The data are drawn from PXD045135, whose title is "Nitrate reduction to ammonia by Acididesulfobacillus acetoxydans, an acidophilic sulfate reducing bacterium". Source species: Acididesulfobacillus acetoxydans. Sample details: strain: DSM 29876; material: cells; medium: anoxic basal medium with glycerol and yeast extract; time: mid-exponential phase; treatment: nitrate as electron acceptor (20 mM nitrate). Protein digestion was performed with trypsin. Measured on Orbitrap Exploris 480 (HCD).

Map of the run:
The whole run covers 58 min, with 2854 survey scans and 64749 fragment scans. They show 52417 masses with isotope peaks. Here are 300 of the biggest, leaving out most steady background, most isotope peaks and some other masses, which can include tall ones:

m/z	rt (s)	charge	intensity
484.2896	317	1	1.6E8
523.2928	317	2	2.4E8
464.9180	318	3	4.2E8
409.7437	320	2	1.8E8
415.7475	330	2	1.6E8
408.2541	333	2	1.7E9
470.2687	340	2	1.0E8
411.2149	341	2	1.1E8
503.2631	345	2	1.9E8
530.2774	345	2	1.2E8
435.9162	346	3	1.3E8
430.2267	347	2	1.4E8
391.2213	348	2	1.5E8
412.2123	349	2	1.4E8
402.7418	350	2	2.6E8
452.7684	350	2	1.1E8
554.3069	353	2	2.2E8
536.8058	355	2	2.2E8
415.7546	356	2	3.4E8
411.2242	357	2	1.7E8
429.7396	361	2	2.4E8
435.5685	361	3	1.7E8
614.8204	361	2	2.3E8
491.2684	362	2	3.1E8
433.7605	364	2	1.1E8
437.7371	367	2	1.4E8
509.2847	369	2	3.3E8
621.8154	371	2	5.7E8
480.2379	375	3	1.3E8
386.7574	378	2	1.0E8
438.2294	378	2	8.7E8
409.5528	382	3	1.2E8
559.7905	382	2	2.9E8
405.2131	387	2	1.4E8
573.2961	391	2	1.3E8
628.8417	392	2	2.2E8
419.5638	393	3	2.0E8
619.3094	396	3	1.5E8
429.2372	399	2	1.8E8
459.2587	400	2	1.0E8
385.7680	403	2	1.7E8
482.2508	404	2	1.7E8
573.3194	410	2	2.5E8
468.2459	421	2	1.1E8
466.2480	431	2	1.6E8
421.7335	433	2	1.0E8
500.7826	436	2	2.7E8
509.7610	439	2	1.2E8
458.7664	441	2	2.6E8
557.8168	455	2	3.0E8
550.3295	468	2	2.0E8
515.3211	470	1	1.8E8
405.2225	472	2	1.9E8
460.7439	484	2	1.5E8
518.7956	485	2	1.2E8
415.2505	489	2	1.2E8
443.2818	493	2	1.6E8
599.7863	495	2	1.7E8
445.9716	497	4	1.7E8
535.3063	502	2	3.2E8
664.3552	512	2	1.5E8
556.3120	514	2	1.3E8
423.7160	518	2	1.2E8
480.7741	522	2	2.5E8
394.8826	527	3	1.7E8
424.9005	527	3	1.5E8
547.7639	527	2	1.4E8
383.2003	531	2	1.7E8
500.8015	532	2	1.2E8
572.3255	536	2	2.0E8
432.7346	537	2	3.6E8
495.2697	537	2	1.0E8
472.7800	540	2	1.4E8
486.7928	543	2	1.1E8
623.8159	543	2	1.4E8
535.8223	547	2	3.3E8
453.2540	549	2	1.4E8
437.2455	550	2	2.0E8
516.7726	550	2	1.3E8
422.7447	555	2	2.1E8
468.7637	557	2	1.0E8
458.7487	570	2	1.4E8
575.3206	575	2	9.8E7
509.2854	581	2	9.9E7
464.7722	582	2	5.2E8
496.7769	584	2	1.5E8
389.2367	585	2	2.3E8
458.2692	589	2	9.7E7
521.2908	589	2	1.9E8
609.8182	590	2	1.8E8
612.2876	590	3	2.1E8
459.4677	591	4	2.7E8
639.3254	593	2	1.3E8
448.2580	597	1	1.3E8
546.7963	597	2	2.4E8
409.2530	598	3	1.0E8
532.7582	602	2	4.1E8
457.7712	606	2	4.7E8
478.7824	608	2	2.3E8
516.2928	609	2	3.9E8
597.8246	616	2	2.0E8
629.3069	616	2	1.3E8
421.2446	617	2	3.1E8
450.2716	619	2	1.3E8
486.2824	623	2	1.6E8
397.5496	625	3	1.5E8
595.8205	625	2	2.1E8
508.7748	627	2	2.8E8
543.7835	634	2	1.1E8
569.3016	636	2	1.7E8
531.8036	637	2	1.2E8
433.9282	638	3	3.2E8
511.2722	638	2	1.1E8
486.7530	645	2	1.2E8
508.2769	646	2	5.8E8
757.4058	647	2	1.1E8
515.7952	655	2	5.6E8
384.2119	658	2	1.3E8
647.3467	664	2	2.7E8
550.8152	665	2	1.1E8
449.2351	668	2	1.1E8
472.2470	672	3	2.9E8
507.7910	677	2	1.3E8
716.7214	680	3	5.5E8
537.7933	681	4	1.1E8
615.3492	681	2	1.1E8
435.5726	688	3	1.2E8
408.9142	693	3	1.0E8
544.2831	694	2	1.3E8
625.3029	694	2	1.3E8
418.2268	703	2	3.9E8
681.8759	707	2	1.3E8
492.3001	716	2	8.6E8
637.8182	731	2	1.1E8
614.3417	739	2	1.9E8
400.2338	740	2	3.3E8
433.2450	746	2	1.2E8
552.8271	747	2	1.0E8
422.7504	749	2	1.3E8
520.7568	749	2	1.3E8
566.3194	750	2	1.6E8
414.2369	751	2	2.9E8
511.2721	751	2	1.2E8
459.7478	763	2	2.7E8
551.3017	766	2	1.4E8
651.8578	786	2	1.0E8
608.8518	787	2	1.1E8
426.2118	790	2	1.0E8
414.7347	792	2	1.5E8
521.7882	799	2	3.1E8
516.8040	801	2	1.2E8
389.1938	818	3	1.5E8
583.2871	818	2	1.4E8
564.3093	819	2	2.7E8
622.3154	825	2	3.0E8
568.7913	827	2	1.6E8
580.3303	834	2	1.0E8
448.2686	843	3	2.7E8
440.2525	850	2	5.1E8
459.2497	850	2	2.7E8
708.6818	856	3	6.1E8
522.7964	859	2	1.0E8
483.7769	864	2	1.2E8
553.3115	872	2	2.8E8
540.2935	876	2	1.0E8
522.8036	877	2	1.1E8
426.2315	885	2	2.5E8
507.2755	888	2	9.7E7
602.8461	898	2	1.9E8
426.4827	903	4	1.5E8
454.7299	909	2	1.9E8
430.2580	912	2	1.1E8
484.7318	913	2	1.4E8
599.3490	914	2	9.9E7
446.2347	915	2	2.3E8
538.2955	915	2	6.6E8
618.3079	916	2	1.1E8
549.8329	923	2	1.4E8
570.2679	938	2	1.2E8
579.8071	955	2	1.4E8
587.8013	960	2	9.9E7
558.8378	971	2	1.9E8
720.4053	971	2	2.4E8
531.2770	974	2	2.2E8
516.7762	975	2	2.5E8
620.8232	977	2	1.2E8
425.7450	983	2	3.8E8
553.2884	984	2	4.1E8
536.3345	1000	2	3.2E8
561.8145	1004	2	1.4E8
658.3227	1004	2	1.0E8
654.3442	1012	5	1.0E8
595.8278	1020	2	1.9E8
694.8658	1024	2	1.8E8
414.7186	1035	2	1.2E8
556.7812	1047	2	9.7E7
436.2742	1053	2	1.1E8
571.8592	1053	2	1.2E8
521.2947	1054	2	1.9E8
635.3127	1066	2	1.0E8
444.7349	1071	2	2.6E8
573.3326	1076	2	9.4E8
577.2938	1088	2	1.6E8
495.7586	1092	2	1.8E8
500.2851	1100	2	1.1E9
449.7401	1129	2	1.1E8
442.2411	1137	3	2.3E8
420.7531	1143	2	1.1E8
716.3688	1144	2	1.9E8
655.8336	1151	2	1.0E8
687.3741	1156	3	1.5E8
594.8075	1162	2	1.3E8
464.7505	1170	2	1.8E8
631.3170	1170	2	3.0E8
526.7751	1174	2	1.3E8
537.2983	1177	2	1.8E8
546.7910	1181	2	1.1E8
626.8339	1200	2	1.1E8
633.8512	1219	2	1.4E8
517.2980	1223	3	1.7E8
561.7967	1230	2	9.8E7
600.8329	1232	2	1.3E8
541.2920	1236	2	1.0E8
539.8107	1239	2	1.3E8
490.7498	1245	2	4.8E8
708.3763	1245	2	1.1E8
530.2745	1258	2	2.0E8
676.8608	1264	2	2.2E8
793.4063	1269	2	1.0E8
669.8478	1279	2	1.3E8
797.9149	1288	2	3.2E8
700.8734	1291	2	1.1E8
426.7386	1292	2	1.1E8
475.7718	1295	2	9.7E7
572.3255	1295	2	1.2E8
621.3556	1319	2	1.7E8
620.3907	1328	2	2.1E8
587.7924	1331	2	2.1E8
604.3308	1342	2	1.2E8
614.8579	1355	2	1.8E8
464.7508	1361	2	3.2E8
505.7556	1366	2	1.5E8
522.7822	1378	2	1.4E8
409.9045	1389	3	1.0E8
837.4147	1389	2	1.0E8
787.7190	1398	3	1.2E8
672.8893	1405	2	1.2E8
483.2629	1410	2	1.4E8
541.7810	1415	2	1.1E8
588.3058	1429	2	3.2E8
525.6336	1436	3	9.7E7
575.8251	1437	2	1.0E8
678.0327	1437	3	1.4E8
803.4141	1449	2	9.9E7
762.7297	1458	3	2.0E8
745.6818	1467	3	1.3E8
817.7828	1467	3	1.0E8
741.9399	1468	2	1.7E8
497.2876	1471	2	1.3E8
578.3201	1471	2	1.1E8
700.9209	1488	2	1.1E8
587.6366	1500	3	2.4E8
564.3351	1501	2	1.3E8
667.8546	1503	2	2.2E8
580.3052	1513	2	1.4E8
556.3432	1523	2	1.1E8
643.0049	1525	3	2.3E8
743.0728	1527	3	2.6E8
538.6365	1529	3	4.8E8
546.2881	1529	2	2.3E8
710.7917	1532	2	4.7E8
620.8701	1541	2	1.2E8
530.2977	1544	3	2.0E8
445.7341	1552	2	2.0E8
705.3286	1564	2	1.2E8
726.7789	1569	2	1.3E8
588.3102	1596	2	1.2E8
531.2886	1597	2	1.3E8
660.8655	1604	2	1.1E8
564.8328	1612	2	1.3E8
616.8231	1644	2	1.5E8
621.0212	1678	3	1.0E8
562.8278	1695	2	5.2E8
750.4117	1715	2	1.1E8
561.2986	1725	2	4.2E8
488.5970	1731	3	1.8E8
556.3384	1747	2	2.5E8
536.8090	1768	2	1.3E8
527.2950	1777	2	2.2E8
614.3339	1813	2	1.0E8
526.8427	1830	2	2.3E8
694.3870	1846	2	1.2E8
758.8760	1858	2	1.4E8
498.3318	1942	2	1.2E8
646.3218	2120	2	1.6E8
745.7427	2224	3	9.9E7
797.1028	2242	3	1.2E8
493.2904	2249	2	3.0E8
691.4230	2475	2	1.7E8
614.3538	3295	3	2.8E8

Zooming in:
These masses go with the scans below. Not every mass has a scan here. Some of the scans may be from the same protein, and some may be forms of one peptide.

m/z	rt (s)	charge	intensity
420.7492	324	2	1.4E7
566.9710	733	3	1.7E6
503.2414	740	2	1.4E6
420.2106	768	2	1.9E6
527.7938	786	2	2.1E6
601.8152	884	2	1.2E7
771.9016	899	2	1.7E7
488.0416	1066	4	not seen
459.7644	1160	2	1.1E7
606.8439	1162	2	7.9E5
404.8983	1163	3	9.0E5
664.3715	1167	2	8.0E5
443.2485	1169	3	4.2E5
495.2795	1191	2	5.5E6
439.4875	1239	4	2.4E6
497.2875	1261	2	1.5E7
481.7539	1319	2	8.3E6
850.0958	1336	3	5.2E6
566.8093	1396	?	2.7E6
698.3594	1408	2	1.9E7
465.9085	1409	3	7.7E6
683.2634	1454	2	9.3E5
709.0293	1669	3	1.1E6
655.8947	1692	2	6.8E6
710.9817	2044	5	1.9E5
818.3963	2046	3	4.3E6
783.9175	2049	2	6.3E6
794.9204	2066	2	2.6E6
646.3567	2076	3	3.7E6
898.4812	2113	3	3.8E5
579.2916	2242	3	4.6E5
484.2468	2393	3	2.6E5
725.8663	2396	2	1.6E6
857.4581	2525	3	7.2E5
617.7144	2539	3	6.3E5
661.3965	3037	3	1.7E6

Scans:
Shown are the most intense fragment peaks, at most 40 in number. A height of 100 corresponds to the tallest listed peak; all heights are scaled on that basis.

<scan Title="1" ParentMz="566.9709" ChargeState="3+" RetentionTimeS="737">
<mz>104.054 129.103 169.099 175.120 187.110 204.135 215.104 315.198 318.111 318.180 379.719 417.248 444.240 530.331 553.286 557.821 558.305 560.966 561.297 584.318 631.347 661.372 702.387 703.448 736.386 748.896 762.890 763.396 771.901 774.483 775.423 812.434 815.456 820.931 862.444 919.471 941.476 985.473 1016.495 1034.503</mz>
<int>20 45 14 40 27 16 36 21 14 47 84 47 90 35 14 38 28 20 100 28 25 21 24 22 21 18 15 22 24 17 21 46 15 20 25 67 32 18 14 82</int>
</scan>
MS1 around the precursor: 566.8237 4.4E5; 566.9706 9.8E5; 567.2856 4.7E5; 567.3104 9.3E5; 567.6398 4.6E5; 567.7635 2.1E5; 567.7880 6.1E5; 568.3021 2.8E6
Call: RELQGIDEERINAR [strong]
Source protein: Amidohydrolase family (DEACI_0295, A0A8S0VYG4)
Ions assigned:
- 561.297: parent-NH3+++
- 444.240: y7++
- 379.719: y6++
- 812.434: b7
- 175.120: y1
- 941.476: b8
- 584.318: b5
- 771.901: y13++
- 763.396: y13-NH3++
- 315.198: y5++
- 560.966: parent-H2O+++
- 985.473: y8-NH3
- 762.890: b13++
Probable second peptide in the scan: VDGSNMIVNGK, 2+, precursor 567.29. Ions: y2 204.135, b2 215.104, y3 318.180, y4 417.248, y5 530.331, y6 661.372, y8 862.444, y9 919.471, y10 1034.503

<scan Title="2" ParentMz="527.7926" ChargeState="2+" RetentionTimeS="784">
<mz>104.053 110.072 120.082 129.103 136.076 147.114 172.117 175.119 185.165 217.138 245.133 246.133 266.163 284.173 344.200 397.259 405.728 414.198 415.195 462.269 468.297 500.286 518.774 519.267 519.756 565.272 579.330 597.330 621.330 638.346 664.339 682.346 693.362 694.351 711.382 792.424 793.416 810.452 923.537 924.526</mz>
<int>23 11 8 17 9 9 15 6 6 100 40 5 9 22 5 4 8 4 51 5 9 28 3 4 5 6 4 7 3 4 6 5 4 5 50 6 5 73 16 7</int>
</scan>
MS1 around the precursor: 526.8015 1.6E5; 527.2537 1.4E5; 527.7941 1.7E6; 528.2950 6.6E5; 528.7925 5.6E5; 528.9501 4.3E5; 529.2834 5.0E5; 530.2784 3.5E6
Call: MLVNEALHK [very strong]
Source protein: Glycerol-1-phosphate dehydrogenase [NAD(P)+] (DEACI_1455, A0A8S0WF95)
Ions assigned:
- 217.138: a2
- 810.452: y7
- 711.382: y6
- 245.133: b2
- 104.053: immonium M
- 284.173: y2
- 129.103: y1-H2O
- 923.537: y8
- 110.072: immonium H
- 266.163: y2-H2O
- 147.114: y1
- 468.297: y4
- 405.728: y7++
- 462.269: y8++
- 793.416: y7-NH3
- 344.200: b3
- 694.351: y6-NH3
- 397.259: y3
- 579.330: y5-H2O
- 414.198: int VNEA

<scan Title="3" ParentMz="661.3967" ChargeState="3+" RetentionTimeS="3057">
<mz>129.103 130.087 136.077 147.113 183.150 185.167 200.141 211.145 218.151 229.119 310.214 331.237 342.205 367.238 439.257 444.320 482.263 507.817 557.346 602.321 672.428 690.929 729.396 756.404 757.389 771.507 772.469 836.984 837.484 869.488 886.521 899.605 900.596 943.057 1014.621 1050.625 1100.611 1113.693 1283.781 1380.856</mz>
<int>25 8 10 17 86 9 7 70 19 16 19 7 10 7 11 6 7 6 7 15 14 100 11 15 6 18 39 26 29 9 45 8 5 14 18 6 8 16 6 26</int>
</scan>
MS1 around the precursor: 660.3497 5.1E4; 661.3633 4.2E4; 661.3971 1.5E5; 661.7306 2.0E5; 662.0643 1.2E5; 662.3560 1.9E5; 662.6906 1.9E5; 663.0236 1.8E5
Call: PLVEYPGIVDKVVELLAK [very strong]
Source protein: Glycerophosphodiester phosphodiesterase domain protein (DEACI_1307, A0A8S0WML7)
Ions assigned:
- 690.929: y13++
- 183.150: a2
- 211.145: b2
- 886.521: y16++
- 772.469: y14++
- 837.484: y15++ isotope
- 1380.856: y13
- 836.984: y15++
- 129.103: y1-H2O
- 310.214: b3
- 218.151: y2
- 1014.621: y9
- 771.507: y7
- 147.113: y1
- 229.119: int VE
- 1113.693: y10
- 756.404: b7
- 602.321: b5
- 943.057: y17++
- 672.428: y6
- 439.257: b4
- 136.077: immonium Y
- 342.205: int LVE
- 869.488: b8
- 899.605: y8
- 130.087: y1-NH3
- 482.263: int PGIVD
- 367.238: int PGIV
- 200.141: y2-H2O
- 557.346: y10++
- 331.237: y3
- 1283.781: y12
- 444.320: y4
- 507.817: y9++

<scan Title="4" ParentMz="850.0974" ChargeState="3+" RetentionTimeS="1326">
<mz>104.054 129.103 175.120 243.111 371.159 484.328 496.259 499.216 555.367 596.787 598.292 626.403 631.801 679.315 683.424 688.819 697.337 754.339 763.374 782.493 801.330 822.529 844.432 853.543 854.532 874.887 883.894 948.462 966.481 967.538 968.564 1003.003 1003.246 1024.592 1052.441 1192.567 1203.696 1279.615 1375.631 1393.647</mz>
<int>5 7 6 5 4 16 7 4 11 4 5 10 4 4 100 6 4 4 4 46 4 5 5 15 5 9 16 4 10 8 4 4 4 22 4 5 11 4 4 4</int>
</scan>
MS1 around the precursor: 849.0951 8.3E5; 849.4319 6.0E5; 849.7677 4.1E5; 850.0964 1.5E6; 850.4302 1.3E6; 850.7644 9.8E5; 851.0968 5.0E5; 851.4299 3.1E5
Call: ESATQVVHNPESNMGNAVGAAPVLR [strong]
Source protein: Amidohydrolase family (DEACI_0295, A0A8S0VYG4)
Ions assigned:
- 683.424: y7
- 782.493: y8
- 1024.592: y11
- 883.894: b17++
- 484.328: y4
- 555.367: y5
- 626.403: y6
- 966.481: b9
- 874.887: b17-H2O++
- 175.120: y1
- 688.819: b13-NH3++
- 1192.567: b11
- 243.111: int GNA
- 598.292: b6-H2O
- 104.054: immonium M
- 1393.647: b13
- 754.339: b14-NH3++
- 948.462: b9-H2O
- 1375.631: b13-H2O
- 371.159: b4-H2O
- 499.216: b5-H2O
- 596.787: b11++

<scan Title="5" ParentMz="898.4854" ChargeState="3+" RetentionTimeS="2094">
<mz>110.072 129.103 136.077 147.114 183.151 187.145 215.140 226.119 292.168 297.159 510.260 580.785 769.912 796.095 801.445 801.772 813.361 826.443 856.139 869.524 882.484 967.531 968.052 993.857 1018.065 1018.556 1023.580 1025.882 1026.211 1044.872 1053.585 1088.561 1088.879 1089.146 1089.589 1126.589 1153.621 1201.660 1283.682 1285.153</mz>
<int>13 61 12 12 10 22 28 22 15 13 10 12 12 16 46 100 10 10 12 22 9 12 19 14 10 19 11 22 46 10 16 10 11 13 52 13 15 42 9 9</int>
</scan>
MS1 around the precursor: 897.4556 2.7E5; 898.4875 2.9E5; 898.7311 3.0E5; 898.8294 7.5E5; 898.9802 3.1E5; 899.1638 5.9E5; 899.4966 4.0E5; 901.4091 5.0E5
Call: KYPQAATGLLYASGPLRPWLYAEK [strong]
Source protein: Glycerophosphodiester phosphodiesterase domain protein (DEACI_1307, A0A8S0WML7)
Ions assigned:
- 129.103: y1-H2O
- 801.445: y22+++
- 1201.660: y22++
- 1053.585: y19++
- 292.168: b2
- 147.114: y1
- 136.077: immonium Y
- 967.531: y17++
- 510.260: y4
- 1018.065: y18++
- 882.484: y15++

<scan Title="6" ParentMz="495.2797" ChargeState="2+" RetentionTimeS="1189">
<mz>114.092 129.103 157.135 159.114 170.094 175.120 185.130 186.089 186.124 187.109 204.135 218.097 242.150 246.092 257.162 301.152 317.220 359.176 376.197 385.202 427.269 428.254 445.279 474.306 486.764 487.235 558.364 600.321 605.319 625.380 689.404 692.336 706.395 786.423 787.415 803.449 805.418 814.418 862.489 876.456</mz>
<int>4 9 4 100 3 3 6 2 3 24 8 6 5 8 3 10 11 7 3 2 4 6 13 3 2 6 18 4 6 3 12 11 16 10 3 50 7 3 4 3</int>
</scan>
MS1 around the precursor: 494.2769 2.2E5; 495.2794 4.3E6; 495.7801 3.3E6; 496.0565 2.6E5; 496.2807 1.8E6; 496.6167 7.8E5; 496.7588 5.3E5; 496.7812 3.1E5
Call: SVNMIQLGK [very strong]
Source protein: Dimethyl sulfoxide reductase DmsA (DEACI_1820, A0A8S0XWP5)
Ions assigned:
- 159.114: a2
- 803.449: y7
- 187.109: b2
- 558.364: y5
- 445.279: y4
- 689.404: y6
- 317.220: y3
- 301.152: b3
- 786.423: b7
- 129.103: y1-H2O
- 204.135: y2
- 246.092: int NM
- 359.176: int NMI
- 487.235: int NMIQ
- 428.254: y4-NH3
- 218.097: int NM-CO
- 242.150: int IQ
- 427.269: y4-H2O
- 186.124: y2-H2O
- 486.764: parent-NH3++

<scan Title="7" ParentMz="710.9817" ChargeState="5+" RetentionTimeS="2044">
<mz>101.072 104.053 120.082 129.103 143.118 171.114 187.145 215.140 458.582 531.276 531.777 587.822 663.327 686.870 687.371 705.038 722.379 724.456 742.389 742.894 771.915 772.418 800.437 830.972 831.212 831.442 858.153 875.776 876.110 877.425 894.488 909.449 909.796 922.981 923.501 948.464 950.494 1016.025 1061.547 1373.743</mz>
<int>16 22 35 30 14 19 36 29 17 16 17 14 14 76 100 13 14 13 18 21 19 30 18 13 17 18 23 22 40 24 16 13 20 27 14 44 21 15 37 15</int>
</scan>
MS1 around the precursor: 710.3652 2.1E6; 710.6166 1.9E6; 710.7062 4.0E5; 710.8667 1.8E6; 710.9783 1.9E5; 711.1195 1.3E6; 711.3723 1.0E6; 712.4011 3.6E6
Call: no peptide assigned

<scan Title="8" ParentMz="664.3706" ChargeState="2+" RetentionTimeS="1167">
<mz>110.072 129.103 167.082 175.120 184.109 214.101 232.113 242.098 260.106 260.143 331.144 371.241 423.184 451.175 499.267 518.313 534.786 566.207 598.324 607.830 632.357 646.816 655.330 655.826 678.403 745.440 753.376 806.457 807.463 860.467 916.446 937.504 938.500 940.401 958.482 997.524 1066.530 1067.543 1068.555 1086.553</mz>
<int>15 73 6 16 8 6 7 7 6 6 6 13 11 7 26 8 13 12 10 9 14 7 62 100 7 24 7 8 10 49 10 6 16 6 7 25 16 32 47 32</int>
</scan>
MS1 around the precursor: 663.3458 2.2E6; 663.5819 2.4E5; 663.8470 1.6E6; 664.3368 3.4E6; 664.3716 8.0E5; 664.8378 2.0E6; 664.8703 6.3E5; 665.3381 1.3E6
Call: LKGLYGESYGLK [strong]
Source protein: histidine kinase (DEACI_1336, A0A8S0VWB6)
Ions assigned:
- 129.103: y1-H2O
- 1068.555: b10
- 1086.553: y10
- 916.446: y8
- 607.830: y11++
- 753.376: y7

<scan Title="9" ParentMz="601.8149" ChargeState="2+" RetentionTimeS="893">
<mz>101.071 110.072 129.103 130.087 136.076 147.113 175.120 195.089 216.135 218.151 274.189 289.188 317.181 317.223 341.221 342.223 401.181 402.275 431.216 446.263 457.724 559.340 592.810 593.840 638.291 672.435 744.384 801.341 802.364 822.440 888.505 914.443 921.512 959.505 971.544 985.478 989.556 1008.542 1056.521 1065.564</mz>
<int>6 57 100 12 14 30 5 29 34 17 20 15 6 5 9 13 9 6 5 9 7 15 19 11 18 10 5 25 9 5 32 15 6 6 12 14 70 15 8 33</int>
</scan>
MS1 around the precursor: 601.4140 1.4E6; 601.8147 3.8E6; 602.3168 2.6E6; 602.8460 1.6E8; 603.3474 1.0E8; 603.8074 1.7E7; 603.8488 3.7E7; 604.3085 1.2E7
Call: HGSVEQYLAAK [very strong]
Source protein: UDP-N-acetylmuramoylalanine--D-glutamate ligase (murD, A0A8S0X6Y9)
Ions assigned:
- 129.103: y1-H2O
- 110.072: immonium H
- 1065.564: y10
- 147.113: y1
- 195.089: b2
- 592.810: parent-H2O++
- 638.291: b6
- 218.151: y2
- 289.188: y3
- 914.443: b8
- 1008.542: y9
- 136.076: immonium Y
- 985.478: b9
- 130.087: y1-NH3
- 401.181: b7++
- 1056.521: b10
- 457.724: b8++
- 101.071: immonium Q
- 402.275: y4
- 921.512: y8
- 822.440: y7

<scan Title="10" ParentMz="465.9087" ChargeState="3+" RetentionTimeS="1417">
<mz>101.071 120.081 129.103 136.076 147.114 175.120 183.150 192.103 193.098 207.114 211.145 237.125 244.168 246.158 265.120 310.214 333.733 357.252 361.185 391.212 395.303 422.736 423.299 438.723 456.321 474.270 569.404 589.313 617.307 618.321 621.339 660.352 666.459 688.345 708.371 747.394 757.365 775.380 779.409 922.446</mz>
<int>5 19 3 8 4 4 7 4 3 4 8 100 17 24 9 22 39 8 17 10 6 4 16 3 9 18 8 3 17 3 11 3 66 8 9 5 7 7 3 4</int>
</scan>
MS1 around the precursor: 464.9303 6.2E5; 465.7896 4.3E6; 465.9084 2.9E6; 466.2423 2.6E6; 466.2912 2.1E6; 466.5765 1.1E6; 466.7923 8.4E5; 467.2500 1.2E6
Call: SRFPEASFIDAR [very strong]
Source protein: Amidohydrolase family (DEACI_0295, A0A8S0VYG4)
Ions assigned:
- 246.158: y2
- 120.081: immonium F
- 474.270: y4
- 361.185: y3
- 617.307: b5
- 621.339: y5
- 391.212: b3
- 708.371: y6
- 688.345: b6
- 775.380: b7
- 757.365: b7-H2O
- 175.120: y1
- 922.446: b8
- 779.409: y7
- 660.352: a6
- 589.313: a5
Probable second peptide in the scan: TYPLVLPK, 2+, precursor 465.79. Ions: y1 147.114, y2 244.168, b2 265.120, y3 357.252, y4 456.321, y5 569.404, y6 666.459

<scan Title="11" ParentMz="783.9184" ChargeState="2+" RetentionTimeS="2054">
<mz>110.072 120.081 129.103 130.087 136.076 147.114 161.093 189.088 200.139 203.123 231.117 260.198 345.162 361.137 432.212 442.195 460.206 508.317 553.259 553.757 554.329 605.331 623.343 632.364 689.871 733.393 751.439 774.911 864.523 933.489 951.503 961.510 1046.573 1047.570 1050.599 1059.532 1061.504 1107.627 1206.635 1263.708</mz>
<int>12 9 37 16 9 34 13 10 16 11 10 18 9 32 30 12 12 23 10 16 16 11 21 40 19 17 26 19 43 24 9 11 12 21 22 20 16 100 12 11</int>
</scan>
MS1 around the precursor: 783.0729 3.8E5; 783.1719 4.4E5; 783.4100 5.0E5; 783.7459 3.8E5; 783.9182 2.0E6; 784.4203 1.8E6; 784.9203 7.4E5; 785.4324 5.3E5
Call: TSDGVGWLKDFTLK [very strong]
Source protein: Glycerophosphodiester phosphodiesterase domain protein (DEACI_1307, A0A8S0WML7)
Ions assigned:
- 1107.627: y9
- 864.523: y7
- 632.364: y11++
- 129.103: y1-H2O
- 147.114: y1
- 361.137: b4
- 432.212: a5
- 751.439: y6
- 508.317: y4
- 1050.599: y8
- 623.343: y5
- 774.911: parent-H2O++
- 689.871: y12++
- 260.198: y2
- 733.393: y13++
- 130.087: y1-NH3
- 161.093: a2
- 460.206: b5
- 442.195: b5-H2O
- 1263.708: y11
- 605.331: y5-H2O
- 189.088: b2
- 120.081: immonium F

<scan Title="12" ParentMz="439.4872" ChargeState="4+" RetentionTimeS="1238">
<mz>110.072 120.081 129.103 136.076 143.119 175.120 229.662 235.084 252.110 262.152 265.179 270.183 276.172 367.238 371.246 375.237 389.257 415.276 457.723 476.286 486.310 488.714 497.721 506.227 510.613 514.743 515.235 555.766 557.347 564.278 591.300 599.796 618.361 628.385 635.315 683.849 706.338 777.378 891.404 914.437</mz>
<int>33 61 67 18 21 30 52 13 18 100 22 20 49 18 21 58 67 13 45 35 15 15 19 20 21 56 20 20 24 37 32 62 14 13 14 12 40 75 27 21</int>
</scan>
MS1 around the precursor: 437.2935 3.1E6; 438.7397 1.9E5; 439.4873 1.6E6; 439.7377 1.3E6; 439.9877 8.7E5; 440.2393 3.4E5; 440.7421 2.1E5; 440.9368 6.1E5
Call: FKLPAAVNHADDTLSR [very strong]
Source protein: Glycerophosphodiester phosphodiesterase domain protein (DEACI_1307, A0A8S0WML7)
Ions assigned:
- 262.152: y2
- 777.378: y7
- 389.257: b3
- 599.796: y11++
- 120.081: immonium F
- 375.237: y3
- 514.743: y9++
- 276.172: b2
- 457.723: y8++
- 706.338: y6
- 564.278: y10++
- 476.286: y4
- 110.072: immonium H
- 175.120: y1
- 557.347: b5
- 371.246: b3-H2O
- 914.437: y8
- 506.227: y9-NH3++
- 555.766: y10-NH3++
- 252.110: int NH
- 486.310: b4
- 635.315: y12++
- 628.385: b6
- 683.849: y13++

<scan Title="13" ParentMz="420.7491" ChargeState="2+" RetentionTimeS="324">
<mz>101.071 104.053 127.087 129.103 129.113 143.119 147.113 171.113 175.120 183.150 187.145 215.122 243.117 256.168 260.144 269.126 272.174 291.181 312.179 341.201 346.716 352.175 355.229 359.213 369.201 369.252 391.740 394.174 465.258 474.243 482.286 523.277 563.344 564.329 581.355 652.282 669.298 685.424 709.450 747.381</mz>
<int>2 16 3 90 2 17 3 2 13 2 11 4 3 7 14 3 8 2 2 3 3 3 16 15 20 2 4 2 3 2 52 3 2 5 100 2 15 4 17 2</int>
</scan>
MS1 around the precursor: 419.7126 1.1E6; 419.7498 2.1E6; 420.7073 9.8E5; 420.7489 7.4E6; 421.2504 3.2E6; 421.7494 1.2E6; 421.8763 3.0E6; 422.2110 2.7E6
Call: MKVLGHR [very strong]
Source protein: Glycerophosphodiester phosphodiesterase domain protein (DEACI_1307, A0A8S0WML7)
Ions assigned:
- 581.355: y5
- 482.286: y4
- 369.201: y3
- 143.119: int LG-CO
- 709.450: y6
- 355.229: y6++
- 104.053: immonium M
- 359.213: b3
- 260.144: b2
- 175.120: y1
- 564.329: y5-NH3
- 341.201: b3-H2O
- 346.716: y6-NH3++
- 243.117: b2-NH3
- 465.258: y4-NH3
- 352.175: y3-NH3
- 312.179: y2
- 171.113: int LG
- 129.113: immonium R
- 291.181: y5++

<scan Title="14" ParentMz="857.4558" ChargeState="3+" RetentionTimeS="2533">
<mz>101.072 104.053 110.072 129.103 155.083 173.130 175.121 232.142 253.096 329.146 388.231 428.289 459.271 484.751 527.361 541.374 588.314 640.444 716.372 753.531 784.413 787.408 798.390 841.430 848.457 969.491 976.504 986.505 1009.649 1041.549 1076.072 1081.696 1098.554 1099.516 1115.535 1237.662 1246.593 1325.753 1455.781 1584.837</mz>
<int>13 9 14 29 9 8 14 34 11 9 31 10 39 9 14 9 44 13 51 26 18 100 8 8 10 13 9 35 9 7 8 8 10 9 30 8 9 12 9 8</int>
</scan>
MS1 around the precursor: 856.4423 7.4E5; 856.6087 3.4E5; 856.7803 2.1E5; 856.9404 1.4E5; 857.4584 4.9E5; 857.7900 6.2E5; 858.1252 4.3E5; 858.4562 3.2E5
Call: VKSLVLLGQAADEMEQAAQEAGVGR [very strong]
Source protein: UDP-N-acetylmuramoylalanine--D-glutamate ligase (murD, A0A8S0X6Y9)
Ions assigned:
- 787.408: y8
- 716.372: y7
- 588.314: y6
- 459.271: y5
- 986.505: y10
- 232.142: y2
- 388.231: y4
- 1115.535: y11
- 753.531: b7
- 784.413: b15-NH3++
- 175.121: y1
- 527.361: b5
- 969.491: y10-NH3
- 640.444: b6
- 101.072: immonium Q
- 428.289: b4
- 1246.593: y12
- 1455.781: b14
- 329.146: int EQA
- 484.751: y10-H2O++
- 104.053: immonium M
- 1009.649: b10
- 841.430: y9-NH3
- 1584.837: b15

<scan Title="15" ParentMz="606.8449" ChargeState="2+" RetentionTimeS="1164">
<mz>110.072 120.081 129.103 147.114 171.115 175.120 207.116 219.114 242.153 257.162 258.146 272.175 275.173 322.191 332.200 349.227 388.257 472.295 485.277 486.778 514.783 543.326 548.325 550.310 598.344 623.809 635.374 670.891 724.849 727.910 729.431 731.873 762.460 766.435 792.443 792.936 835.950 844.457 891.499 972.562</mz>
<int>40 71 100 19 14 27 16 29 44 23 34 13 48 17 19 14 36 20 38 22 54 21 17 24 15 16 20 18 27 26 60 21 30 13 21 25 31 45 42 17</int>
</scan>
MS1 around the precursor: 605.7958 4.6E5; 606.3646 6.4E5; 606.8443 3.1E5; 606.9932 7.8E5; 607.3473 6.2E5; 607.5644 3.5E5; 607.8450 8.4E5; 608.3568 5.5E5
Call: IAHETLPYLR [very strong]
Source protein: histidine kinase (DEACI_1336, A0A8S0VWB6)
Ions assigned:
- 514.783: y8++
- 891.499: y7
- 110.072: immonium H
- 762.460: y6
- 175.120: y1
- 550.310: y9++
- 548.325: y4
- 322.191: b3
- 598.344: parent-NH3++

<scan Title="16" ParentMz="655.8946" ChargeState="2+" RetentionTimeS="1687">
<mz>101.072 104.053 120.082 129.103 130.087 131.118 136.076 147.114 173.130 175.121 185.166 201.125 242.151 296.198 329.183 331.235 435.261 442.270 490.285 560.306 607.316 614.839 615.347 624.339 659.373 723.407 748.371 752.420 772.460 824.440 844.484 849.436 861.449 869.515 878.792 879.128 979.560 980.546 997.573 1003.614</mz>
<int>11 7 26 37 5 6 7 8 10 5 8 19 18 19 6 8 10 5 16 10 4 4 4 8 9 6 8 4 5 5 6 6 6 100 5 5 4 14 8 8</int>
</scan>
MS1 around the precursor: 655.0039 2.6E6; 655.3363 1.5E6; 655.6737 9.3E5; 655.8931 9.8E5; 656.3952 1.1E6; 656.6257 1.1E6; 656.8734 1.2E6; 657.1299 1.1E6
Call: LSIQPLVENAVK [very strong]
Source protein: histidine kinase (DEACI_1336, A0A8S0VWB6)
Ions assigned:
- 869.515: y8
- 129.103: y1-H2O
- 296.198: b3-H2O
- 201.125: b2
- 242.151: int IQ
- 490.285: y9-H2O++
- 980.546: y9-NH3
- 101.072: immonium Q
- 173.130: a2
- 435.261: y8++
- 560.306: y5
- 659.373: y6
- 147.114: y1
- 624.339: int PLVENA
- 997.573: y9
- 329.183: int SIQ
- 772.460: y7
- 130.087: y1-NH3
- 442.270: b4
- 979.560: y9-H2O

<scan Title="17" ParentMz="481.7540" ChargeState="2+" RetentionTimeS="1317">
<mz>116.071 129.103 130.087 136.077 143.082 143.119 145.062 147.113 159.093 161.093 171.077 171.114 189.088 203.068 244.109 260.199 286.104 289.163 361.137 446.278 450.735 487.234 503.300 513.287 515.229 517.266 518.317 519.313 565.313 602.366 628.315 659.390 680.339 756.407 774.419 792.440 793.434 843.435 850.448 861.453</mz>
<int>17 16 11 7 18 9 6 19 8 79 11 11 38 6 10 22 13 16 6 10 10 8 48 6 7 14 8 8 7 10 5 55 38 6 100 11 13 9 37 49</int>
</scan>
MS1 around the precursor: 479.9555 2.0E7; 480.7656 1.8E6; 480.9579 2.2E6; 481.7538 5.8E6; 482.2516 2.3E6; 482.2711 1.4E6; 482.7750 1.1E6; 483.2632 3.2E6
Compared with scan 11, this peptide measures about 604.33 Da lighter. The peaks in common include that scan's b2, b4, y1 and y2. Moved by the same mass: scan 11's y8 to 446.278 (y3 here), y9 to 503.300 (y4 here), y11 to 659.390 (y6 here).
Call: TSDGVGWLK [very strong]
Source protein: Glycerophosphodiester phosphodiesterase domain protein (DEACI_1307, A0A8S0WML7)
Ions assigned:
- 774.419: y7
- 161.093: a2
- 659.390: y6
- 861.453: y8
- 503.300: y4
- 189.088: b2
- 260.199: y2
- 147.113: y1
- 129.103: y1-H2O
- 286.104: b3-H2O
- 171.077: b2-H2O
- 130.087: y1-NH3
- 602.366: y5
- 446.278: y3
- 244.109: int GW
- 843.435: y8-H2O
- 159.093: immonium W
- 361.137: b4
- 203.068: int SD
- 756.407: y7-H2O

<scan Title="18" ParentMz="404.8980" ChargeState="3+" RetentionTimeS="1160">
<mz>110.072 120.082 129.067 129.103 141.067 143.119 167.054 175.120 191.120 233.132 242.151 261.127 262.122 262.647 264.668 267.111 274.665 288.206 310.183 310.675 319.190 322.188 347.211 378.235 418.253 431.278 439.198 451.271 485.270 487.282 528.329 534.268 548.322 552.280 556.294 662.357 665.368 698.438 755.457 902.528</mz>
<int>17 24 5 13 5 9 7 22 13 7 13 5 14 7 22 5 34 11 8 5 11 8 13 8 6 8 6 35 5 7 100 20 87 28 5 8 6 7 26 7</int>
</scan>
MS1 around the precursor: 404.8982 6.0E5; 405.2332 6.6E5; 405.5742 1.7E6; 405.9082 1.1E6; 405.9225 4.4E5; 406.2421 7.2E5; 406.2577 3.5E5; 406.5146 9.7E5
The same neutral mass as scan 15, in a different charge state and at about the same time. The peaks in common include that scan's b3, y1 and y4.
Call: IAHETLPYLR [very strong]
Source protein: histidine kinase (DEACI_1336, A0A8S0VWB6)
Ions assigned:
- 548.322: y4
- 451.271: y3
- 274.665: y4++
- 552.280: b5
- 175.120: y1
- 534.268: b5-H2O
- 110.072: immonium H
- 288.206: y2
- 322.188: b3
- 233.132: int PY-CO
- 439.198: int AHET
- 665.368: b6
- 267.111: int HE
- 261.127: int PY
Probable second peptide in the scan: AGLAFGGIPAGKR, 3+, precursor 405.57. Ions: b2 129.067, b3 242.151, y4 431.278, y5 528.329, y7 698.438, y8 755.457, y9 902.528

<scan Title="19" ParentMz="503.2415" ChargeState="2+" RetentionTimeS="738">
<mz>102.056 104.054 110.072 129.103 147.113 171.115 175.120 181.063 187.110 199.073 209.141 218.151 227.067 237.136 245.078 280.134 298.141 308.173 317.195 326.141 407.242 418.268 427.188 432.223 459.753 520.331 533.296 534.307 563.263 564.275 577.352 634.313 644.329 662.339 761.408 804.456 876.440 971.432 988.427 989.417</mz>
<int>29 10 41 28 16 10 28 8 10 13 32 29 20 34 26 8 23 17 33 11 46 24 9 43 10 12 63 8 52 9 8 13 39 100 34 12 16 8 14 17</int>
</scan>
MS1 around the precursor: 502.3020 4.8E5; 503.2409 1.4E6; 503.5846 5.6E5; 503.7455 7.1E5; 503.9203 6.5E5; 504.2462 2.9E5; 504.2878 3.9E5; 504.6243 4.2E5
Call: EDVEDSLAK [very strong]
Source protein: Amidohydrolase family (DEACI_0295, A0A8S0VYG4)
Ions assigned:
- 662.339: y6
- 533.296: y5
- 644.329: y6-H2O
- 761.408: y7
- 102.056: a1
- 218.151: y2
- 129.103: y1-H2O
- 245.078: b2
- 418.268: y4
- 227.067: b2-H2O
- 147.113: y1
- 876.440: y8

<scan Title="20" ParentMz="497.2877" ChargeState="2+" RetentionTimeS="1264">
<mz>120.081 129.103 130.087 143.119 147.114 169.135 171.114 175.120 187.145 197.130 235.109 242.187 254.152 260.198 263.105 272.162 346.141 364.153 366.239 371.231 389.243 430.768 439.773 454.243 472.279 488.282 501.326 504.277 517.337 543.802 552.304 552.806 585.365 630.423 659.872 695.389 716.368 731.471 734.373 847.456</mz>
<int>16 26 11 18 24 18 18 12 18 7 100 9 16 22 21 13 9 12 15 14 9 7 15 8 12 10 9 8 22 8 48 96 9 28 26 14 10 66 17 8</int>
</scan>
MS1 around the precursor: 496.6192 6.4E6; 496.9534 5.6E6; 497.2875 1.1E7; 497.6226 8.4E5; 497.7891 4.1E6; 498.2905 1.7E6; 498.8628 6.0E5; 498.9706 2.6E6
Call: DFTLKELK [very strong]
Source protein: Glycerophosphodiester phosphodiesterase domain protein (DEACI_1307, A0A8S0WML7)
Ions assigned:
- 235.109: a2
- 731.471: y6
- 630.423: y5
- 129.103: y1-H2O
- 147.114: y1
- 260.198: y2
- 517.337: y4
- 263.105: b2
- 734.373: b6
- 120.081: immonium F
- 439.773: y7++
- 366.239: y6++
- 371.231: y3-H2O
- 364.153: b3
- 472.279: int TLKE
- 130.087: y1-NH3
- 488.282: parent-H2O++
- 716.368: b6-H2O
- 389.243: y3
- 346.141: b3-H2O
- 242.187: y2-H2O
- 847.456: b7
- 430.768: y7-H2O++

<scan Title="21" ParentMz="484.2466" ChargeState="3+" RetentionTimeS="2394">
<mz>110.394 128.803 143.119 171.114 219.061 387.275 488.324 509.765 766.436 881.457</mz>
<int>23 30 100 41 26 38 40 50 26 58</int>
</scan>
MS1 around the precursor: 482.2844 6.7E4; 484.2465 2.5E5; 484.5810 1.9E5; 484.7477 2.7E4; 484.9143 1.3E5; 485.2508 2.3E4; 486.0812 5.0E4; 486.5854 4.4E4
Call: GLDFHDFMTLVR [very strong]
Source protein: UDP-N-acetylmuramoylalanine--D-glutamate ligase (murD, A0A8S0X6Y9)
Ions assigned:
- 143.119: a2
- 881.457: y7
- 509.765: y8++
- 171.114: b2
- 488.324: y4
- 387.275: y3
- 766.436: y6

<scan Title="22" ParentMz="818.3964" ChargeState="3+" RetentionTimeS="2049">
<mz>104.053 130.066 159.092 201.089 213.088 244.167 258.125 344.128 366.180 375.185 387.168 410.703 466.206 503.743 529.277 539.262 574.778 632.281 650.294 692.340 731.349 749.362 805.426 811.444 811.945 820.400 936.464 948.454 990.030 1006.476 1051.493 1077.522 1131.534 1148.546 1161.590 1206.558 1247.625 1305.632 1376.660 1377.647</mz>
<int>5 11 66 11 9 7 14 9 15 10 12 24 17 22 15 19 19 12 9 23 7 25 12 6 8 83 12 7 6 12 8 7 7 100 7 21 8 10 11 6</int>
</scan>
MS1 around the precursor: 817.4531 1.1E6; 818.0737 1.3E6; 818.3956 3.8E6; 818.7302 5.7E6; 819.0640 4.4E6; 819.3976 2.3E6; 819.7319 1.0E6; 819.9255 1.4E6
Call: HAAADPSVAWAEVPDMLYGNNPK [very strong]
Source protein: Amidohydrolase family (DEACI_0295, A0A8S0VYG4)
Ions assigned:
- 1148.546: y10
- 820.400: b9
- 159.092: immonium W
- 749.362: b8
- 410.703: b9++
- 692.340: y6
- 503.743: b10++
- 1206.558: b12
- 574.778: y10++
- 539.262: b11++
- 466.206: b5
- 366.180: b8-H2O++
- 529.277: y5
- 258.125: int AW
- 632.281: b7-H2O
- 936.464: y8
- 387.168: int WAE
- 1006.476: b10
- 805.426: y7
- 1376.660: y12
- 201.089: int AE
- 375.185: b8++
- 1305.632: b13
- 344.128: int PDM
- 650.294: b7
- 213.088: int DP
- 1247.625: y11
- 1051.493: y9
- 1077.522: b11
- 244.167: y2
- 731.349: b8-H2O
- 104.053: immonium M

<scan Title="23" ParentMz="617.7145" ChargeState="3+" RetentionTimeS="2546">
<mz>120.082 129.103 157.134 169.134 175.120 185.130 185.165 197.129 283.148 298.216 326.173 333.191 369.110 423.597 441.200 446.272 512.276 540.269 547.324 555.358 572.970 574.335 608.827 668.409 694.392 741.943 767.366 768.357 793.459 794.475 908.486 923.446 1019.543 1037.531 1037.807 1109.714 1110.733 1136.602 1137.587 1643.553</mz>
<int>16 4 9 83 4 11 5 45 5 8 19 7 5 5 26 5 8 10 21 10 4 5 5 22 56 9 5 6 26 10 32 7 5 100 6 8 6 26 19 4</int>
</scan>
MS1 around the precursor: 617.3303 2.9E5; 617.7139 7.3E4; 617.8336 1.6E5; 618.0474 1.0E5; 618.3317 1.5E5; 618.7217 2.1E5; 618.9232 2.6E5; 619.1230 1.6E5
Call: ALLAFPEPLVLLAGGKNK [strong]
Source protein: UDP-N-acetylmuramoylalanine--D-glutamate ligase (murD, A0A8S0X6Y9)
Ions assigned:
- 668.409: y13++
- 120.082: immonium F
- 185.130: b2
- 555.358: y11++
- 157.134: a2
- 741.943: y14++
- 1109.714: y11
- 298.216: b3
- 446.272: y4
- 574.335: y6
- 129.103: y1-H2O

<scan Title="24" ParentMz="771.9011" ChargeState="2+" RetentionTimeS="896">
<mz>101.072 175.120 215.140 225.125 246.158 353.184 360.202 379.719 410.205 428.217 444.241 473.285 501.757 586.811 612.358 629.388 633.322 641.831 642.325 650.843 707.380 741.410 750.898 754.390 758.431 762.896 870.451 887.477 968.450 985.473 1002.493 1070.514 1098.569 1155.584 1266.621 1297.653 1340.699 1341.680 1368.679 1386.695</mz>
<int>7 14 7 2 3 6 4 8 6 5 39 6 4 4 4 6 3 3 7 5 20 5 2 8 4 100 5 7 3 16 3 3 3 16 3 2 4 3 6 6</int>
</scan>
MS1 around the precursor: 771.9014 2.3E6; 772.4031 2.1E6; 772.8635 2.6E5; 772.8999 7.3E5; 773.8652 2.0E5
Relative to scan 1, the neutral mass is about 156.10 Da lighter. Recurring here: that scan's y1, y6++ and y7++. Moved by the same mass: that scan's b5 to 428.217 (b4 here).
Call: ELQGIDEERINAR [very strong]
Source protein: Amidohydrolase family (DEACI_0295, A0A8S0VYG4)
Ions assigned:
- 762.896: parent-H2O++
- 444.241: y7++
- 707.380: y12++
- 1155.584: y10-NH3
- 985.473: y8-NH3
- 175.120: y1
- 379.719: y6++
- 887.477: y7
- 642.325: y11-NH3++
- 101.072: immonium Q
- 215.140: a2
- 629.388: y5
- 473.285: y4
- 353.184: b3-H2O
- 1368.679: b12
- 410.205: b4-H2O
- 650.843: y11++
- 870.451: y7-NH3
- 741.410: y6-NH3
- 428.217: b4
- 360.202: y3
- 758.431: y6
- 612.358: y5-NH3
- 586.811: y10++
- 501.757: y8++
- 1098.569: y9-NH3
- 1002.493: y8
- 1070.514: b9
- 246.158: y2
- 641.831: y11-H2O++
- 225.125: b2-H2O
- 1297.653: b11

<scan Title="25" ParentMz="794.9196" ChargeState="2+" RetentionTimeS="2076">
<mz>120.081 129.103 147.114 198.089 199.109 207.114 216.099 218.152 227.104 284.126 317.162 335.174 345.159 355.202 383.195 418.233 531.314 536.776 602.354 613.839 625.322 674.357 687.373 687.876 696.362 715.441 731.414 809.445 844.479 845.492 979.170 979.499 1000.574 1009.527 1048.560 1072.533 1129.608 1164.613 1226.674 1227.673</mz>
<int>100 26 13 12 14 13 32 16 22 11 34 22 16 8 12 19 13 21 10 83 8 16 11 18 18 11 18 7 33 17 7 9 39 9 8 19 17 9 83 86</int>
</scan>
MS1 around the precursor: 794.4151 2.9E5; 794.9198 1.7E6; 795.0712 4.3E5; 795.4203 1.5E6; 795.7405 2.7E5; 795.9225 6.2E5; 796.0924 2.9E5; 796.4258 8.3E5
Call: AGSFPEGVELAIAEAK [very strong]
Source protein: UDP-N-acetylmuramoylalanine--D-glutamate ligase (murD, A0A8S0X6Y9)
Ions assigned:
- 120.081: immonium F
- 1227.673: y12 isotope
- 1226.674: y12
- 613.839: y12++
- 1000.574: y10
- 844.479: y8
- 216.099: b3
- 129.103: y1-H2O
- 227.104: int PE
- 418.233: y4
- 687.876: y13++ isotope
- 1129.608: y11
- 218.152: y2
- 345.159: b4-H2O
- 199.109: int PE-CO
- 147.114: y1
- 531.314: y5
- 383.195: int PEGV
- 198.089: b3-H2O
- 284.126: int PEG
- 687.373: y13++
- 715.441: y7
- 602.354: y6
- 625.322: int PEGVEL

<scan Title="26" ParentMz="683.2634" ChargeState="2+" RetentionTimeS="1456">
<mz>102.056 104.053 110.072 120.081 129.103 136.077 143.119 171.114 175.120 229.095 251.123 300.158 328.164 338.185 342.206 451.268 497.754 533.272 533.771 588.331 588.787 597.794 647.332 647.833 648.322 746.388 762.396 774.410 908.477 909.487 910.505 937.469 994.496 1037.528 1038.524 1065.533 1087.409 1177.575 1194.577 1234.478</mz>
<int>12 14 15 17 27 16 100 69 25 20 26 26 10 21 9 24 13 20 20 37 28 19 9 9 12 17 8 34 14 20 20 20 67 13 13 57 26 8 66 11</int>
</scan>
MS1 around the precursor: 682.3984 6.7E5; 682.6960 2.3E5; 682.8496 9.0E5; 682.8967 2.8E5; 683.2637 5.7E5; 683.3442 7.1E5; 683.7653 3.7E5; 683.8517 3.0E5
Call: unassigned
Part of the spectrum fits: AVEAGYWHLYR, 2+, precursor 682.85. Ions: b2 171.114, y1 175.120, b3 300.158, y2 338.185, y3 451.268, y5 774.410, y6 937.469, y7 994.496, y8 1065.533, y9 1194.577

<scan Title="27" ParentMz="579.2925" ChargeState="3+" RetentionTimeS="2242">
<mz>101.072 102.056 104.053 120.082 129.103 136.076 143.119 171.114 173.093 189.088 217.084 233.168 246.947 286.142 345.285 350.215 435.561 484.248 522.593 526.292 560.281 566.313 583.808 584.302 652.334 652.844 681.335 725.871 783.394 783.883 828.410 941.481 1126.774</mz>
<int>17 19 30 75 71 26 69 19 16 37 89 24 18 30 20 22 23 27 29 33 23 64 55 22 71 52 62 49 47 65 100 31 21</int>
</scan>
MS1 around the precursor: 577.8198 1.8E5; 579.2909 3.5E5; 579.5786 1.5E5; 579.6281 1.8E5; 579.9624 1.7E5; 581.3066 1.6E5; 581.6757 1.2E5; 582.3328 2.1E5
Call: GLDFHDFMTLVRER [strong]
Source protein: UDP-N-acetylmuramoylalanine--D-glutamate ligase (murD, A0A8S0X6Y9)
Ions assigned:
- 120.082: immonium F
- 652.334: y10++
- 143.119: a2
- 583.808: y9++
- 725.871: y11++
- 783.394: y12++
- 526.292: y8++
- 104.053: immonium M
- 286.142: b3
- 522.593: y12+++
- 484.248: y11+++
- 171.114: b2
- 102.056: immonium E

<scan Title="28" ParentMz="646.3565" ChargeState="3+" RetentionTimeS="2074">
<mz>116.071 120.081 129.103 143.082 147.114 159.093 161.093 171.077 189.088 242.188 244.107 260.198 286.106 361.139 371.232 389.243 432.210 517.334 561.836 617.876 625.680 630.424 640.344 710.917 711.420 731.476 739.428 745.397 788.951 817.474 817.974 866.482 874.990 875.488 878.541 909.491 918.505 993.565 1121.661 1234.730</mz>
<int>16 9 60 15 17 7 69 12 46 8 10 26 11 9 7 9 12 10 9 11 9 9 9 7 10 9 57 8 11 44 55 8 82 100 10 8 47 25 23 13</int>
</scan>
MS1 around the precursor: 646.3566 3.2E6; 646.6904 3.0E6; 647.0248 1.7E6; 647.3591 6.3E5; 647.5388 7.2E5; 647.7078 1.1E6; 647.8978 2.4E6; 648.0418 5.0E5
Compared with scan 11, this peptide measures about 370.23 Da heavier. The peaks in common include that scan's b2, b4, y1 and y2. Moved by the same mass, divided by the ion's charge: that scan's y4 to 878.541 (y7 here), y5 to 993.565 (y8 here), y6 to 1121.661 (y9 here), y11++ to 817.474 (y14++ here), y12++ to 874.990 (y15++ here).
Call: TSDGVGWLKDFTLKELK [very strong]
Source protein: Glycerophosphodiester phosphodiesterase domain protein (DEACI_1307, A0A8S0WML7)
Ions assigned:
- 875.488: y15++ isotope
- 874.990: y15++
- 161.093: a2
- 129.103: y1-H2O
- 739.428: y12++
- 817.974: y14++ isotope
- 918.505: y16++
- 189.088: b2
- 817.474: y14++
- 260.198: y2
- 993.565: y8
- 1121.661: y9
- 147.114: y1
- 171.077: b2-H2O
- 286.106: b3-H2O
- 617.876: y10++
- 878.541: y7
- 244.107: int GW
- 711.420: y11++ isotope
- 517.334: y4
- 120.081: immonium F
- 630.424: y5
- 640.344: parent-H2O+++
- 389.243: y3
- 361.139: b4
- 731.476: y6
- 866.482: y15-NH3++
- 909.491: y16-H2O++
- 242.188: y2-H2O
- 159.093: immonium W
- 371.232: y3-H2O
- 710.917: y11++

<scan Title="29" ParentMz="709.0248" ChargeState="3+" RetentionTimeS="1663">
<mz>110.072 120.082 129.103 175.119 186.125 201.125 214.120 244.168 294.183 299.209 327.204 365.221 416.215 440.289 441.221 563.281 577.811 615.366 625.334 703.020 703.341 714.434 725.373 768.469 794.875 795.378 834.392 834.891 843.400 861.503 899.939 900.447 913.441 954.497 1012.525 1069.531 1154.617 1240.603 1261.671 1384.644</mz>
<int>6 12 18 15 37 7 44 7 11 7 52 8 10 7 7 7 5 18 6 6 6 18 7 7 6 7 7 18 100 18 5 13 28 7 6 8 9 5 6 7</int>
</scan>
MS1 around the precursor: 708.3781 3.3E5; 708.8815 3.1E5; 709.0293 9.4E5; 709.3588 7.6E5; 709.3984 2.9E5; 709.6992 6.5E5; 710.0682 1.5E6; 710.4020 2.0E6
Call: NVLLPGFGSGNGVGMANVHER [strong]
Source protein: histidine kinase (DEACI_1336, A0A8S0VWB6)
Ions assigned:
- 843.400: y17++
- 327.204: b3
- 214.120: b2
- 186.125: a2
- 913.441: y8
- 834.891: y17-NH3++
- 175.119: y1
- 120.082: immonium F
- 1069.531: y10
- 441.221: y3
- 795.378: y16++ isotope
- 834.392: y17-H2O++
- 299.209: a3
- 1384.644: y14
- 725.373: y6
- 440.289: b4
- 703.341: parent-NH3+++
- 794.875: y16++
- 703.020: parent-H2O+++
- 110.072: immonium H
- 899.939: y18++
- 1240.603: y12

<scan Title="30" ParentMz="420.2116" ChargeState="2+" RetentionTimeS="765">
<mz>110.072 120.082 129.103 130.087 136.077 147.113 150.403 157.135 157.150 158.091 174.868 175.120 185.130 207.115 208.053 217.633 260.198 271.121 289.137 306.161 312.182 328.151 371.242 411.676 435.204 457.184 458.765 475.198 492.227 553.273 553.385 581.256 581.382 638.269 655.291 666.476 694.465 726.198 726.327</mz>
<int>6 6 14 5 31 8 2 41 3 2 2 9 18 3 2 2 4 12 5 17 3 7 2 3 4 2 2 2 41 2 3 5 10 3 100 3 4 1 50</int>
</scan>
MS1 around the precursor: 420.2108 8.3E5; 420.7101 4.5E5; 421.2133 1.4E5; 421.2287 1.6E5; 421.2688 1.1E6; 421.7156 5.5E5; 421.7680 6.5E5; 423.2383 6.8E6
Call: LAYGEMR [very strong]
Source protein: Dimethyl sulfoxide reductase DmsA (DEACI_1820, A0A8S0XWP5)
Ions assigned:
- 655.291: y5
- 726.327: y6
- 157.135: a2
- 492.227: y4
- 136.077: immonium Y
- 185.130: b2
- 306.161: y2
- 175.120: y1
- 328.151: y5++
- 289.137: y2-NH3
- 435.204: y3
- 638.269: y5-NH3
- 475.198: y4-NH3
- 158.091: y1-NH3

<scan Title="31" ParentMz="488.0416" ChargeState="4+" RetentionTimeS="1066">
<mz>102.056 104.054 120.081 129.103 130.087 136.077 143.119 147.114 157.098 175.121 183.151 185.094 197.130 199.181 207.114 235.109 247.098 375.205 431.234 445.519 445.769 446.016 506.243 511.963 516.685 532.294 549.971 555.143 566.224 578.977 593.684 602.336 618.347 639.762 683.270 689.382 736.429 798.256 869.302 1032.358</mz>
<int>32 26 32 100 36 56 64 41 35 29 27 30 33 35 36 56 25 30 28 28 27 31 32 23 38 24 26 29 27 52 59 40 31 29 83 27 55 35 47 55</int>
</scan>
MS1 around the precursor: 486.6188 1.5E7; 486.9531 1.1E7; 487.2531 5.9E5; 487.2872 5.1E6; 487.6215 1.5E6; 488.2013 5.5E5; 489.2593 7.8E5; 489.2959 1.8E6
Call: GLPPLPAHRPLLEGPEKK [weak]
Source protein: Dimethyl sulfoxide reductase DmsA (DEACI_1820, A0A8S0XWP5), if the peptide is right
Ions assigned:
- 129.103: y1-H2O
- 143.119: a2
- 593.684: y16+++
- 736.429: y13++
- 147.114: y1
- 130.087: y1-NH3
- 102.056: immonium E

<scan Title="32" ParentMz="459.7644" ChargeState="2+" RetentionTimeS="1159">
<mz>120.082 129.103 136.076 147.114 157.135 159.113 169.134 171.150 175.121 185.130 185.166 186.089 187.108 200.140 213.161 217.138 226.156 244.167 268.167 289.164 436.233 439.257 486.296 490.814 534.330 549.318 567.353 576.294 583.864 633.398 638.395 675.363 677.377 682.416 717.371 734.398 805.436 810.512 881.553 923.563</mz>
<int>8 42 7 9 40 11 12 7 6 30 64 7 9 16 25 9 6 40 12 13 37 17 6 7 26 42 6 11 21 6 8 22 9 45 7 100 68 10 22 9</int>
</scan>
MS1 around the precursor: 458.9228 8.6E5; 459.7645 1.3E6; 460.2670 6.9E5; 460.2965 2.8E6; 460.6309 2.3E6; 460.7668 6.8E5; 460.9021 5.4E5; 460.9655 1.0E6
Call: IAGQLFGGR [very strong]
Source protein: Amidohydrolase family (DEACI_0295, A0A8S0VYG4)
Ions assigned:
- 734.398: y7
- 805.436: y8
- 549.318: y5
- 157.135: a2
- 436.233: y4
- 185.130: b2
- 289.164: y3
- 677.377: y6
- 120.082: immonium F
- 717.371: y7-NH3
- 186.089: int GQ
- 175.121: y1
Probable second peptide in the scan: LVVSVAKPVLEPK, 3+, precursor 460.30. Ions: y1 147.114, b2 213.161, y2 244.167, y4 486.296, y6 682.416, y7 810.512, y8 881.553

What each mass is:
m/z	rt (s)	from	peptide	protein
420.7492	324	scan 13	MKVLGHR	Glycerophosphodiester phosphodiesterase domain protein (A0A8S0WML7)
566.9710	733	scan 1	RELQGIDEERINAR	Amidohydrolase family (A0A8S0VYG4)
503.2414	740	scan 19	EDVEDSLAK	Amidohydrolase family (A0A8S0VYG4)
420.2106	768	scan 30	LAYGEMR	Dimethyl sulfoxide reductase DmsA (A0A8S0XWP5)
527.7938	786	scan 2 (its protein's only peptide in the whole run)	MLVNEALHK	Glycerol-1-phosphate dehydrogenase [NAD(P)+] (A0A8S0WF95) (rests on one peptide)
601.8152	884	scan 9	HGSVEQYLAAK	murD
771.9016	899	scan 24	ELQGIDEERINAR	Amidohydrolase family (A0A8S0VYG4)
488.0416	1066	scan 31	GLPPLPAHRPLLEGPEKK (uncertain)	Dimethyl sulfoxide reductase DmsA (A0A8S0XWP5), if the peptide is right
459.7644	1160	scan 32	IAGQLFGGR	Amidohydrolase family (A0A8S0VYG4)
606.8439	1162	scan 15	IAHETLPYLR	histidine kinase (A0A8S0VWB6)
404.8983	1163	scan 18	IAHETLPYLR	histidine kinase (A0A8S0VWB6)
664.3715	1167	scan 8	LKGLYGESYGLK	histidine kinase (A0A8S0VWB6)
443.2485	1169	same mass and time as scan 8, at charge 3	LKGLYGESYGLK	histidine kinase (A0A8S0VWB6)
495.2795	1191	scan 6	SVNMIQLGK	Dimethyl sulfoxide reductase DmsA (A0A8S0XWP5)
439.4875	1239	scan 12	FKLPAAVNHADDTLSR	Glycerophosphodiester phosphodiesterase domain protein (A0A8S0WML7)
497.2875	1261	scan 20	DFTLKELK	Glycerophosphodiester phosphodiesterase domain protein (A0A8S0WML7)
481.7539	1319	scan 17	TSDGVGWLK	Glycerophosphodiester phosphodiesterase domain protein (A0A8S0WML7)
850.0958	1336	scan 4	ESATQVVHNPESNMGNAVGAAPVLR	Amidohydrolase family (A0A8S0VYG4)
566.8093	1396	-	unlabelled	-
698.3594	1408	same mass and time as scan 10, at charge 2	SRFPEASFIDAR	Amidohydrolase family (A0A8S0VYG4)
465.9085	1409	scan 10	SRFPEASFIDAR	Amidohydrolase family (A0A8S0VYG4)
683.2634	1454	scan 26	unlabelled	-
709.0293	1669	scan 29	NVLLPGFGSGNGVGMANVHER	histidine kinase (A0A8S0VWB6)
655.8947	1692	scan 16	LSIQPLVENAVK	histidine kinase (A0A8S0VWB6)
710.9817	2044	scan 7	unlabelled	-
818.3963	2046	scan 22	HAAADPSVAWAEVPDMLYGNNPK	Amidohydrolase family (A0A8S0VYG4)
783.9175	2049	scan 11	TSDGVGWLKDFTLK	Glycerophosphodiester phosphodiesterase domain protein (A0A8S0WML7)
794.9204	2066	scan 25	AGSFPEGVELAIAEAK	murD
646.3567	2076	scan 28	TSDGVGWLKDFTLKELK	Glycerophosphodiester phosphodiesterase domain protein (A0A8S0WML7)
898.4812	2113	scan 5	KYPQAATGLLYASGPLRPWLYAEK	Glycerophosphodiester phosphodiesterase domain protein (A0A8S0WML7)
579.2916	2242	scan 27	GLDFHDFMTLVRER	murD
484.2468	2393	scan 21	GLDFHDFMTLVR	murD
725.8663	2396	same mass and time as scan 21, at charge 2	GLDFHDFMTLVR	murD
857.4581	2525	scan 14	VKSLVLLGQAADEMEQAAQEAGVGR	murD
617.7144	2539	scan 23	ALLAFPEPLVLLAGGKNK	murD
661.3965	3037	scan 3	PLVEYPGIVDKVVELLAK	Glycerophosphodiester phosphodiesterase domain protein (A0A8S0WML7)

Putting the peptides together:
- Scans 1, 4, 10, 19, 22, 24 and 32: 7 peptides of Amidohydrolase family (DEACI_0295, A0A8S0VYG4). These scans cover residues 42-53, 230-238, 275-299, 331-362 and 417-430 of its 442 residues.
- Scans 3, 5, 11, 12, 13, 17, 20 and 28: 8 peptides of Glycerophosphodiester phosphodiesterase domain protein (DEACI_1307, A0A8S0WML7). These scans cover residues 1-7, 55-71, 110-127, 150-173 and 231-246 of its 251 residues.
- Scans 6 and 30: 2 peptides of Dimethyl sulfoxide reductase DmsA (DEACI_1820, A0A8S0XWP5). These scans cover residues 148-154 and 353-361 of its 676 residues. Scan 31 may belong here too.
- Scans 8, 15, 16, 18 and 29: 4 peptides of histidine kinase (DEACI_1336, A0A8S0VWB6). These scans cover residues 62-71, 313-324 and 365-397 of its 431 residues.
- Scans 9, 14, 21, 23, 25 and 27: 6 peptides of UDP-N-acetylmuramoylalanine--D-glutamate ligase (murD, A0A8S0X6Y9). These scans cover residues 206-216, 354-410 and 414-429 of its 515 residues.